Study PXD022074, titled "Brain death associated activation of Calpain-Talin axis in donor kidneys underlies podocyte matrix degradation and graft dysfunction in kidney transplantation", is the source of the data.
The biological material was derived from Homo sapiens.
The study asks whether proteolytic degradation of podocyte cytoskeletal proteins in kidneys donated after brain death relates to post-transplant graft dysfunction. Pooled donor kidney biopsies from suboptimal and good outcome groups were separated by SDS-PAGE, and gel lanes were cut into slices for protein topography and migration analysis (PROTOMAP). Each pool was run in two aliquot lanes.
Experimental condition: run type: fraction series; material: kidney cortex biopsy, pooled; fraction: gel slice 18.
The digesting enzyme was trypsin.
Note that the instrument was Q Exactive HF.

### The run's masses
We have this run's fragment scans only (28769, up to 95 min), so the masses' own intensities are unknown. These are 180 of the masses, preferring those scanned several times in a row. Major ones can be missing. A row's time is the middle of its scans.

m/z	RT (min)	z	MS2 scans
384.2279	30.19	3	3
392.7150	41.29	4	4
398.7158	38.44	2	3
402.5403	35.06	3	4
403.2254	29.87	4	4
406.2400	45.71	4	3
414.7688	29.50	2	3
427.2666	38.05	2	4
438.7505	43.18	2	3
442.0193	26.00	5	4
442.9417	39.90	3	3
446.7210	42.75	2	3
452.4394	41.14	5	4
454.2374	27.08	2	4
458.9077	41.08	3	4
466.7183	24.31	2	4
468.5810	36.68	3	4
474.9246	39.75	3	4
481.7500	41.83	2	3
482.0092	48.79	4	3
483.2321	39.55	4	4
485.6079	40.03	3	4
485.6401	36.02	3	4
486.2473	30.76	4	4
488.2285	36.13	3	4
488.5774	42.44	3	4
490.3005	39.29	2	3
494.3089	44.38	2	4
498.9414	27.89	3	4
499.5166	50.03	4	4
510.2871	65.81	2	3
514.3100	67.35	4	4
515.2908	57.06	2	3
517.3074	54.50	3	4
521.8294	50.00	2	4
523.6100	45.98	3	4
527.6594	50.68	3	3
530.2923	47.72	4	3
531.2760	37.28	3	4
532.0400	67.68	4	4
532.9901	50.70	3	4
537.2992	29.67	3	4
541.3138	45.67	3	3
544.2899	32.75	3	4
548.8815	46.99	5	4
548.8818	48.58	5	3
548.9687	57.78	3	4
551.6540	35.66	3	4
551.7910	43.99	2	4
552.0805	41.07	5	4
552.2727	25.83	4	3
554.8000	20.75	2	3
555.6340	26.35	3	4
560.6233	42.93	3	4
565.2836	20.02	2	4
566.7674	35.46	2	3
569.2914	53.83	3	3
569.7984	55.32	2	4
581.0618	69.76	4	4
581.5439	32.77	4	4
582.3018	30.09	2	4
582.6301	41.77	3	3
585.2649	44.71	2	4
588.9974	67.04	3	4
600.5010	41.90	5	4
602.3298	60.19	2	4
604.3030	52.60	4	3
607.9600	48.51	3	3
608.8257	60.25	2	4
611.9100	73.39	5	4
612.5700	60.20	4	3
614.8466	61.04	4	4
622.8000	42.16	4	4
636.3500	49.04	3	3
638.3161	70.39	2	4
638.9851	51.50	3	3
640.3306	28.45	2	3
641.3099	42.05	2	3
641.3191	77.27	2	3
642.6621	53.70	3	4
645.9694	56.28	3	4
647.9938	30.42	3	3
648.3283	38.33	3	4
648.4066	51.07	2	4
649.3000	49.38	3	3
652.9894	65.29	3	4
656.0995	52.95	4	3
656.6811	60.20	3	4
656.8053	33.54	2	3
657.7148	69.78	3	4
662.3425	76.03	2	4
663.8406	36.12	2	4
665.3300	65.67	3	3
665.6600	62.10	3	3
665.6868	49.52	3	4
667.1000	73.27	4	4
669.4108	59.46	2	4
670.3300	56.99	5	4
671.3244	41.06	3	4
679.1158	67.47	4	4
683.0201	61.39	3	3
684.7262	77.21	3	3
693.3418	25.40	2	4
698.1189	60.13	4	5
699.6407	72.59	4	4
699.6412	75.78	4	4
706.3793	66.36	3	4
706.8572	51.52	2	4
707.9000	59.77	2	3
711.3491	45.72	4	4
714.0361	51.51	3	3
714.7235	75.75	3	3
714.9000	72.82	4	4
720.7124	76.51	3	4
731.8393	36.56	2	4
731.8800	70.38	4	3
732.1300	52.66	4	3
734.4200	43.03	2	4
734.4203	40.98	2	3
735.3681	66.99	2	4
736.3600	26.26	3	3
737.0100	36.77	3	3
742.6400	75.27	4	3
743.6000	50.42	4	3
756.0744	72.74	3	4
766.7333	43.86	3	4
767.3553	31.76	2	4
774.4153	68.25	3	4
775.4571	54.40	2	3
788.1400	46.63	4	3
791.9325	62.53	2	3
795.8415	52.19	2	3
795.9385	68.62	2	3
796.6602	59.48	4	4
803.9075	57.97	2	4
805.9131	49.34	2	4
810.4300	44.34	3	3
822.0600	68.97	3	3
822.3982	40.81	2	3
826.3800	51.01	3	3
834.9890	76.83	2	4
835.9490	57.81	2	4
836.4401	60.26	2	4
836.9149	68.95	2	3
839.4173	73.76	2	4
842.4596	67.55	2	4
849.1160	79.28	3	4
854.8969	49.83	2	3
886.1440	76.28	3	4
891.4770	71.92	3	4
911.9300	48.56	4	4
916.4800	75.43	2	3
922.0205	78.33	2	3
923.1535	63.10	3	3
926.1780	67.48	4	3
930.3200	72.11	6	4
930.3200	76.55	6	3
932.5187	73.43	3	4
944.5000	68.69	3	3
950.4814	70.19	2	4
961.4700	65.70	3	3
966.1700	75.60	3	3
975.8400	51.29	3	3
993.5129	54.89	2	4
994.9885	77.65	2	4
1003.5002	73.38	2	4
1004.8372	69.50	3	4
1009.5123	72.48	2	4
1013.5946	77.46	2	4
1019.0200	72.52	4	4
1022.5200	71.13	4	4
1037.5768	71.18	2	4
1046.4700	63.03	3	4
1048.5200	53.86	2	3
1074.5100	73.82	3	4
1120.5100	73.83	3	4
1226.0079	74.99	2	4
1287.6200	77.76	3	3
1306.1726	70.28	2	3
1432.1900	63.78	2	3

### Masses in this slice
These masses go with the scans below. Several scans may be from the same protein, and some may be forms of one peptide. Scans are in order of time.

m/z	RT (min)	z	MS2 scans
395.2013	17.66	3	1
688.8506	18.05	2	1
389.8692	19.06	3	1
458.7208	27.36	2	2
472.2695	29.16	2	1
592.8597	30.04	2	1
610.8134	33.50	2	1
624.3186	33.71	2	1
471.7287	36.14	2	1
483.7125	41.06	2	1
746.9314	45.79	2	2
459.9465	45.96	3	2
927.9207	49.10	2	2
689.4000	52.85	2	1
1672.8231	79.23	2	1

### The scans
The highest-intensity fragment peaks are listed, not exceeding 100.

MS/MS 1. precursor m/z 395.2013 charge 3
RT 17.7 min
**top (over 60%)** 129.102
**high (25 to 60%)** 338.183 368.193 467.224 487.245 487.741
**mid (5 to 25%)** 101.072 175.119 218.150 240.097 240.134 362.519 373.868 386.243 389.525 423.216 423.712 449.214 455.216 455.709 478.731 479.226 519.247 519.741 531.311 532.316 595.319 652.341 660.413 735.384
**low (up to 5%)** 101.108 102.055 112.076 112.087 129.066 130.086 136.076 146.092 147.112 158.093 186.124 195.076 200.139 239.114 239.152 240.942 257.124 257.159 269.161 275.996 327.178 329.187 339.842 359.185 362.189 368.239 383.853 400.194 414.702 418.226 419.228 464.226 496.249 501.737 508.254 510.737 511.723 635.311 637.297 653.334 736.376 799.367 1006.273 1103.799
Ions assigned:
- y1 +R, 175.119
- y2 +Y, 338.183
- y3 +E, 467.224
- y4 +K, 595.319
- y5 +G, 652.341
- y6 +M[+15.9949], 799.367
- y6++, 400.194
- y7++ +Q, 464.226
- b2 +KQ, 257.159
- b6++, 359.185
- b7++ +E, 423.712
- y1-NH3, 158.093
- y3-H2O, 449.214
- y5-NH3, 635.311
- y7-H2O++, 455.216
- y7-NH3++, 455.709
- y8-H2O++, 519.247
- y8-NH3++, 519.741
- b2-H2O, 239.152
- b2-NH3, 240.134
- b3-NH3, 368.193
- b7-H2O++, 414.702
- a1, 101.108
- parent-CH4SO+++, 373.868
- parent-NH3+++, 389.525
- internal-GK, 186.124
- internal-QQ, 257.124
- immonium Q, 101.072
- immonium E, 102.055
- immonium R-NH3, 112.087
- immonium Y, 136.076
ID: KQQM[+15.9949]GKEYR [99%]
Source protein: 14-3-3 protein beta/alpha (YWHAB, P31946)

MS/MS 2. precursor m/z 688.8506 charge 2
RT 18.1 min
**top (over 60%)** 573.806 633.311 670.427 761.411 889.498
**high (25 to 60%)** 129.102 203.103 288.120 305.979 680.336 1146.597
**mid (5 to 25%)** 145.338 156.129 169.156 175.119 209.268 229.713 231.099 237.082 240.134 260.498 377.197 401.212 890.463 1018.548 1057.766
Ions assigned:
- y1 +R, 175.119
- y3 +MA, 377.197
- y5 +QQ, 633.311
- y6 +K, 761.411
- y7 +K, 889.498
- y8 +E, 1018.548
- y10 +GA, 1146.597
- y10++, 573.806
- b2 +TE, 231.099
- b3 +G, 288.120
- a2, 203.103
- parent-NH3++, 680.336
ID: TEGAEKKQQMAR [99%]
Source protein: 14-3-3 protein zeta/delta (YWHAZ, P63104)

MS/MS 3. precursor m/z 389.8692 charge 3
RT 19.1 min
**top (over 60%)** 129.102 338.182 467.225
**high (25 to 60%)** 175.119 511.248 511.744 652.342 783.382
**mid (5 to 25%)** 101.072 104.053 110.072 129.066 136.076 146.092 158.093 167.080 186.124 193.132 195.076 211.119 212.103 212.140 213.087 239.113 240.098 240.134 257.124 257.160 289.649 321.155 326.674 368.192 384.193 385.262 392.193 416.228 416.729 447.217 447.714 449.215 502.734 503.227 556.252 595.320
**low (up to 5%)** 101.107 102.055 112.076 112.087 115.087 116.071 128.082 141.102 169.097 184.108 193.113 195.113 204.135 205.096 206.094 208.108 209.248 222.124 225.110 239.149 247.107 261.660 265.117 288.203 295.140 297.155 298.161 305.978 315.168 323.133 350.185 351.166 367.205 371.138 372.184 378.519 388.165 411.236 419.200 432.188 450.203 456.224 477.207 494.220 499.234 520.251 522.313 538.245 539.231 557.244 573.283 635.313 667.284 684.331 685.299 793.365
Compared with scan 1, the neutral mass is about 16.00 Da lighter. Shared peaks include that scan's b2, y1, y2, y3, y4 and y5. Shifted by that mass, divided by the ion's charge: that scan's y6 to 783.382, y6++ to 392.193, y7++ to 456.224.
Ions assigned:
- y1 +R, 175.119
- y2 +Y, 338.182
- y3 +E, 467.225
- y4 +K, 595.320
- y4++, 298.161
- y5 +G, 652.342
- y5++, 326.674
- y6 +M, 783.382
- y6++, 392.193
- y7++ +Q, 456.224
- y8++ +Q, 520.251
- b2 +KQ, 257.160
- b3++ +Q, 193.113
- b5 +MG, 573.283
- y1-NH3, 158.093
- y2-NH3, 321.155
- y3-H2O, 449.215
- y3-NH3, 450.203
- y3-H2O++, 225.110
- y4-NH3++, 289.649
- y5-NH3, 635.313
- y7-H2O++, 447.217
- y7-NH3++, 447.714
- y8-H2O++, 511.248
- y8-NH3++, 511.744
- b2-H2O, 239.149
- b2-NH3, 240.134
- b3-H2O, 367.205
- b3-NH3, 368.192
- b3-H2O++, 184.108
- b4-NH3, 499.234
- b5-NH3, 556.252
- a1, 101.107
- parent-NH3+++, 384.193
- internal-GK, 186.124
- internal-QQ, 257.124
- internal-GKE-H2O, 297.155
- internal-GKE, 315.168
- internal-QQM, 388.165
- immonium Q, 101.072
- immonium E, 102.055
- immonium M, 104.053
- immonium R-NH3, 112.087
- immonium Y, 136.076
ID: KQQMGKEYR [99%]
Source protein: 14-3-3 protein beta/alpha (YWHAB, P31946)

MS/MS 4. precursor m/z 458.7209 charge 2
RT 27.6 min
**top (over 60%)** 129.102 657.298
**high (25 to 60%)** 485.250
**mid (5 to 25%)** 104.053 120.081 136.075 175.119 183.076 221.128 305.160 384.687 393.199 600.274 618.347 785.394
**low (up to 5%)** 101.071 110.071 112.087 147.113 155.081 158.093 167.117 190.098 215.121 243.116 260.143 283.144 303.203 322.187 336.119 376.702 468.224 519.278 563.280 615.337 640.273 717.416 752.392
Ions assigned:
- y1 +R, 175.119
- y2 +F, 322.187
- y3 +Y, 485.250
- y4 +D, 600.274
- y5 +G, 657.298
- y6 +K, 785.394
- y6++, 393.199
- b2 +MK, 260.143
- y1-NH3, 158.093
- y2-NH3, 305.160
- y3-NH3, 468.224
- y5-NH3, 640.273
- y6-NH3++, 384.687
- b2-NH3, 243.116
- internal-GDY, 336.119
- immonium M, 104.053
- immonium R-NH3, 112.087
- immonium F, 120.081
- immonium Y, 136.075
ID: MKGDYFR [99%]
Source protein: 14-3-3 protein beta/alpha (YWHAB, P31946) (or a close relative)

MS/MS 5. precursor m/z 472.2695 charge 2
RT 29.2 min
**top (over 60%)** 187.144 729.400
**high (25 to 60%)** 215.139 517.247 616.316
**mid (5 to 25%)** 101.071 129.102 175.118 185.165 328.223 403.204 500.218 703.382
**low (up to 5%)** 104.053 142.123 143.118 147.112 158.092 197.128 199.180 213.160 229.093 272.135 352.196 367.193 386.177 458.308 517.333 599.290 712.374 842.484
Ions assigned:
- y1 +R, 175.118
- y3 +NN, 403.204
- y4 +N, 517.247
- y5 +V, 616.316
- y6 +L, 729.400
- y7 +L, 842.484
- b2 +TL, 215.139
- b3 +L, 328.223
- y1-NH3, 158.092
- y2-NH3, 272.135
- y3-NH3, 386.177
- y4-NH3, 500.218
- y5-NH3, 599.290
- y6-NH3, 712.374
- b2-H2O, 197.128
- a2, 187.144
- internal-LV-CO, 185.165
- internal-LV, 213.160
- internal-NN, 229.093
ID: TLLVNNNR [99%]
Source protein: U2 small nuclear ribonucleoprotein A' (SNRPA1, P09661)

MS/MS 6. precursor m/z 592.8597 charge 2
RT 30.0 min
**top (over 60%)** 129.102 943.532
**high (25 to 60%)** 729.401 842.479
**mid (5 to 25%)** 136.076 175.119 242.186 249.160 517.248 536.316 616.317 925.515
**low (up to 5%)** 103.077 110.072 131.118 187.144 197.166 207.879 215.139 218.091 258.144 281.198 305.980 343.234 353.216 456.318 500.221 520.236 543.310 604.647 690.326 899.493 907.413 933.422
Against scan 5, this peptide measures about 241.18 Da heavier. The peaks in common include that scan's y1, y4, y5, y6 and y7. Shifted by that mass: that scan's b2 to 456.318 (b4 here).
Ions assigned:
- y1 +R, 175.119
- y4 +NNN, 517.248
- y5 +V, 616.317
- y6 +L, 729.401
- y7 +L, 842.479
- y8 +T, 943.532
- y9++ +K, 536.316
- b2 +LK, 242.186
- b3 +T, 343.234
- b4 +L, 456.318
- y4-NH3, 500.221
- y8-H2O, 925.515
- internal-TL-CO, 187.144
- internal-TL, 215.139
ID: LKTLLVNNNR [99%]
Source protein: U2 small nuclear ribonucleoprotein A' (SNRPA1, P09661)

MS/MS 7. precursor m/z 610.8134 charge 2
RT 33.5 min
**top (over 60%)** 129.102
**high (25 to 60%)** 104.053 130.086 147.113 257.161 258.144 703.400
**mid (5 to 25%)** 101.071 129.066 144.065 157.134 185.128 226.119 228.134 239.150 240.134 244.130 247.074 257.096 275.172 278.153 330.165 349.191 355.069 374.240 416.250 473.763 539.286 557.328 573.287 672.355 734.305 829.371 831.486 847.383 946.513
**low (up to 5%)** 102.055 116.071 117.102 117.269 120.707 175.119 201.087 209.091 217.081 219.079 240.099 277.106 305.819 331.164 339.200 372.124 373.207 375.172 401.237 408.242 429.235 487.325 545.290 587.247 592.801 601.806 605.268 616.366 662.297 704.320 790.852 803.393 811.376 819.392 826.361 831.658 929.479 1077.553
Ions assigned:
- y1 +K, 147.113
- y2 +Q, 275.172
- y3 +V, 374.240
- y4 +L, 487.325
- y5 +E, 616.366
- y6 +S, 703.400
- y7 +K, 831.486
- y7++, 416.250
- y8 +D, 946.513
- y8++, 473.763
- y9 +M, 1077.553
- y9++, 539.286
- b1 +[+42.0106]-T, 144.065
- b5, 605.268
- b6 +E, 734.305
- b7 +L, 847.383
- y1-H2O, 129.102
- y1-NH3, 130.086
- y2-H2O, 257.161
- y2-NH3, 258.144
- y8-NH3, 929.479
- b2-H2O, 257.096
- b3-H2O, 372.124
- b5-H2O, 587.247
- b7-H2O, 829.371
- a1, 116.071
- a7, 819.392
- parent-H2O++, 601.806
- internal-SE, 217.081
- internal-MD-CO, 219.079
- internal-VQ, 228.134
- internal-DK, 244.130
- internal-MD, 247.074
- internal-SEL, 330.165
- internal-MDK, 375.172
- internal-SELV, 429.235
- immonium Q, 101.071
- immonium E, 102.055
- immonium M, 104.053
ID: [+42.0106]-TMDKSELVQK [99%]
Source protein: 14-3-3 protein beta/alpha (YWHAB, P31946)

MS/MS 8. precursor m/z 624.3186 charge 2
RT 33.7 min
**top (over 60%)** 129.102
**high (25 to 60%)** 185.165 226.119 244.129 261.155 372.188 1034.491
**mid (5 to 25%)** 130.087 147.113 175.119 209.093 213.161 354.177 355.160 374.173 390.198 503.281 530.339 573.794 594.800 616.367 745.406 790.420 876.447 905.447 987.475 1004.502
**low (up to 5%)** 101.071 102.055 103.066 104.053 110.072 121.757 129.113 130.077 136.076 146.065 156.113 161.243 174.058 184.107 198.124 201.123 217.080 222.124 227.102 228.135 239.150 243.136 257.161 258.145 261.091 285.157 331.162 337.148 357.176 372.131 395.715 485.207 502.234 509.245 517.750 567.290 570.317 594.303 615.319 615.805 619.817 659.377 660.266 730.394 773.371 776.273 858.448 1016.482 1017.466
Ions assigned:
- y1 +K, 147.113
- y2 +N, 261.155
- y3 +E, 390.198
- y4 +L, 503.281
- y5 +L, 616.367
- y6 +E, 745.406
- y7 +M, 876.447
- y8 +Q, 1004.502
- b2 +DK, 244.129
- b3 +Q, 372.188
- b8, 987.475
- y1-H2O, 129.102
- y1-NH3, 130.087
- b2-H2O, 226.119
- b2-NH3, 227.102
- b3-H2O, 354.177
- b3-NH3, 355.160
- parent-H2O++, 615.319
- parent-NH3++, 615.805
- internal-KQ, 257.161
- internal-ME, 261.091
- internal-LEN, 357.176
- internal-MEL, 374.173
- internal-QMEL, 502.234
- immonium Q, 101.071
- immonium E, 102.055
- immonium M, 104.053
ID: DKQMELLENK [99%]
Source protein: Protein HTATIP2 (HTATIP2, Q9BUP3)

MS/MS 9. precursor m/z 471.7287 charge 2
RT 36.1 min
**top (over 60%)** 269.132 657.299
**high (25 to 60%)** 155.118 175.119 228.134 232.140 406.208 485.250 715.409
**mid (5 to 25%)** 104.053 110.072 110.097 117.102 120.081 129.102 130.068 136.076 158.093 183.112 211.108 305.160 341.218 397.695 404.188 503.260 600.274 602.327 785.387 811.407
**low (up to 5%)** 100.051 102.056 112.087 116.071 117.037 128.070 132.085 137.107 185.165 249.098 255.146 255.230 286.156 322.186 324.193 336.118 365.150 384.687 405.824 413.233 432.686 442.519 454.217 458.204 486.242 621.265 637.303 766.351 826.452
Compared with scan 4, this peptide measures about 26.02 Da heavier. The peaks in common include that scan's y1, y2, y3, y4, y5 and y6. Moved by the same mass: scan 4's b2 to 286.156.
Ions assigned:
- y1 +R, 175.119
- y2 +F, 322.186
- y3 +Y, 485.250
- y4 +D, 600.274
- y5 +G, 657.299
- y6 +K, 785.387
- b2 +[+26.0157]-MK, 286.156
- b4 +GD, 458.204
- b5 +Y, 621.265
- y1-NH3, 158.093
- y2-NH3, 305.160
- y6-NH3++, 384.687
- b2-NH3, 269.132
- a1, 130.068
- internal-GDY, 336.118
- immonium M, 104.053
- immonium R-NH3, 112.087
- immonium F, 120.081
- immonium Y, 136.076
ID: [+26.0157]-MKGDYFR [55%]
Source protein: 14-3-3 protein beta/alpha (YWHAB, P31946) (or a close relative), if the peptide is right

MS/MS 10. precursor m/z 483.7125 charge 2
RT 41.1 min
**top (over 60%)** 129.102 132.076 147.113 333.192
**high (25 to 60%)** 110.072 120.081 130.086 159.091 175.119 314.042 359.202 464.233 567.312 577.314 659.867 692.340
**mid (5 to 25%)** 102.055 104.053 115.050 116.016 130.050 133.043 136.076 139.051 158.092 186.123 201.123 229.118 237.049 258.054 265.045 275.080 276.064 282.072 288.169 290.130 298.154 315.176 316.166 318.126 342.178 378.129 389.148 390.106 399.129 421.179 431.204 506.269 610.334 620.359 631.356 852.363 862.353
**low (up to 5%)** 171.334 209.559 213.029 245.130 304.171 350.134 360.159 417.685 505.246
Ions assigned:
- y1 +K, 147.113
- y2 +W, 333.192
- y3 +M, 464.233
- y4 +L, 577.314
- y5 +D, 692.340
- y6 +C[+57.0215], 852.363
- b2 +NC[+57.0215], 275.080
- b3 +D, 390.106
- y1-H2O, 129.102
- y1-NH3, 130.086
- y2-NH3, 316.166
- y6-H2O++, 417.685
- b2-NH3, 258.054
- internal-DL-CO, 201.123
- internal-DL, 229.118
- internal-LM, 245.130
- internal-C[+57.0215]D, 276.064
- internal-MW-CO, 290.130
- internal-MW, 318.126
- internal-DLM, 360.159
- internal-C[+57.0215]DL, 389.148
- immonium M, 104.053
- immonium C(cam), 133.043
- immonium W, 159.091
ID: NC[+57.0215]DLMWK [99%]
Source protein: Dihydropteridine reductase (QDPR, P09417)

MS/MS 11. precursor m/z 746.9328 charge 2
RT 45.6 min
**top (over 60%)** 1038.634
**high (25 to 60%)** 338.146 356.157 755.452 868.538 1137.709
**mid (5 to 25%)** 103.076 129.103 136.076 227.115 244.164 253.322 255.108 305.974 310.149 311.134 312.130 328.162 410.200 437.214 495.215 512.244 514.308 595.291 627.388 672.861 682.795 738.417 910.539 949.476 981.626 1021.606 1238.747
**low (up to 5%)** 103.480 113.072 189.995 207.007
Ions assigned:
- y6, 738.417
- b6, 755.452
- immonium Y, 136.076
ID: KPPIYRQHAARR [60%]
Source protein: Actin-binding LIM protein 2 (ABLIM2, Q6H8Q1), if the peptide is right

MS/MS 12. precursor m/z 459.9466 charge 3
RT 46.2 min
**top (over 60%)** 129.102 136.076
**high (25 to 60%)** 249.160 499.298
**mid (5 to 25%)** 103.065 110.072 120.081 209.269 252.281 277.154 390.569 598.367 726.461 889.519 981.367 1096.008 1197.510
Ions assigned:
- y4, 499.298
- y5 +V, 598.367
- y6 +K, 726.461
- y7 +Y, 889.519
- b2 +LY, 277.154
- a2, 249.160
- immonium Y, 136.076
ID: LYVIYKVPQVR [99%]
Source protein: U2 small nuclear ribonucleoprotein A' (SNRPA1, P09661)

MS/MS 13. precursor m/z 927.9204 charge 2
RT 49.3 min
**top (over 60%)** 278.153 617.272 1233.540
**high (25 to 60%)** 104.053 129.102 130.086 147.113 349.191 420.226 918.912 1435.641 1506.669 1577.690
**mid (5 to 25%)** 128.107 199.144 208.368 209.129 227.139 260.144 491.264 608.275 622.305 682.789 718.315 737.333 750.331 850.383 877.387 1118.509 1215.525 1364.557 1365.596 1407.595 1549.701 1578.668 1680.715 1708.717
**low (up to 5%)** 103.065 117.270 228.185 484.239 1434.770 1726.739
Ions assigned:
- y1 +K, 147.113
- y2 +M, 278.153
- y3 +A, 349.191
- y4 +A, 420.226
- y5 +A, 491.264
- y6 +M, 622.305
- y7 +D, 737.333
- y13++, 750.331
- y15++ +AE, 850.383
- b2 +[+42.0106]-LA, 227.139
- b4 +EQ, 484.239
- b9, 1118.509
- b10 +D, 1233.540
- b10++, 617.272
- b11++ +M, 682.789
- b12++ +A, 718.315
- b13 +A, 1506.669
- b14 +A, 1577.690
- b15 +M, 1708.717
- y1-H2O, 129.102
- y1-NH3, 130.086
- y2-H2O, 260.144
- b2-H2O, 209.129
- b10-H2O, 1215.525
- b10-H2O++, 608.275
- a1, 128.107
- a2, 199.144
- a14, 1549.701
- parent-H2O++, 918.912
- immonium M, 104.053
ID: [+42.0106]-LAEQAERYDDMAAAMK [65%]
Source protein: 14-3-3 protein beta/alpha (YWHAB, P31946) (or a close relative), if the peptide is right

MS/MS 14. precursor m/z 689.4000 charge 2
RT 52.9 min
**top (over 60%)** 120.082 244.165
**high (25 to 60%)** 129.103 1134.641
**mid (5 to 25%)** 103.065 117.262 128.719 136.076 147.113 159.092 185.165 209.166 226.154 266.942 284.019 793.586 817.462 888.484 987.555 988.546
Ions assigned:
- y1 +K, 147.113
- y2 +P, 244.165
- b7, 817.462
- b8 +A, 888.484
- b9 +V, 987.555
- b10 +F, 1134.641
- y1-H2O, 129.103
- y2-H2O, 226.154
- immonium F, 120.082
- immonium Y, 136.076
ID: ARLYDVVAVFPK [90%]
Source protein: Ribonuclease P protein subunit p30 (RPP30, P78346)

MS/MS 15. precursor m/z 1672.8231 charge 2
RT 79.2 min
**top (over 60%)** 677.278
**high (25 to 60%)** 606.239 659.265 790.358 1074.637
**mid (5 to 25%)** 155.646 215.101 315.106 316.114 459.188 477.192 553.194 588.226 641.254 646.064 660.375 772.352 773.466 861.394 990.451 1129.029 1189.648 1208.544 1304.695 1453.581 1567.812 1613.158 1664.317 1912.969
Ions assigned:
- y5, 660.375
- y6 +I, 773.466
- y9 +STL, 1074.637
- y10 +D, 1189.648
- y13 +SYK, 1567.812
- y16 +SEE, 1912.969
- b2 +[+42.0106]-TA, 215.101
- b4 +FD, 477.192
- b5 +E, 606.239
- b6 +A, 677.278
- b7 +I, 790.358
- b8 +A, 861.394
- b9 +E, 990.451
- b4-H2O, 459.188
- b5-H2O, 588.226
- b6-H2O, 659.265
- b7-H2O, 772.352
- parent-NH3++, 1664.317
- internal-DEA, 316.114
ID: [+42.0106]-TAFDEAIAELDTLSEESYKDSTLIMQLLR [40%]
Source protein: 14-3-3 protein zeta/delta (YWHAZ, P63104), if the peptide is right

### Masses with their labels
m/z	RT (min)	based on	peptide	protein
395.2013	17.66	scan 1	KQQM[+15.9949]GKEYR	YWHAB
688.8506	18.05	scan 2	TEGAEKKQQMAR	YWHAZ
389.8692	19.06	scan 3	KQQMGKEYR	YWHAB
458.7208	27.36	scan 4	MKGDYFR	YWHAB (or a close relative)
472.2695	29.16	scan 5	TLLVNNNR	SNRPA1
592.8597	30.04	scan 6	LKTLLVNNNR	SNRPA1
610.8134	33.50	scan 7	[+42.0106]-TMDKSELVQK	YWHAB
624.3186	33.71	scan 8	DKQMELLENK	HTATIP2
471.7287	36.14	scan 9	[+26.0157]-MKGDYFR (uncertain)	YWHAB (or a close relative), if the peptide is right
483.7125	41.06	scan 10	NC[+57.0215]DLMWK	QDPR
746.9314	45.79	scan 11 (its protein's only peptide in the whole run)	KPPIYRQHAARR (uncertain)	ABLIM2, if the peptide is right (rests on one peptide)
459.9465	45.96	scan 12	LYVIYKVPQVR	SNRPA1
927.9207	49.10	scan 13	[+42.0106]-LAEQAERYDDMAAAMK (uncertain)	YWHAB (or a close relative), if the peptide is right
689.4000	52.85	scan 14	ARLYDVVAVFPK	RPP30
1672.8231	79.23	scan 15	[+42.0106]-TAFDEAIAELDTLSEESYKDSTLIMQLLR (only a guess)	YWHAZ, if the peptide is right

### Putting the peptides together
- Scans 1, 3, 4 and 7: 3 peptides of 14-3-3 protein beta/alpha (YWHAB, P31946). These scans cover residues 2-11, 77-85 and 123-129 of its 246 residues. 1 of the peptides could also come from a close relative. Scans 9 and 13 may belong here too.
- Scans 5, 6 and 12: 3 peptides of U2 small nuclear ribonucleoprotein A' (SNRPA1, P09661). These scans cover residues 66-75 and 133-143 of its 255 residues.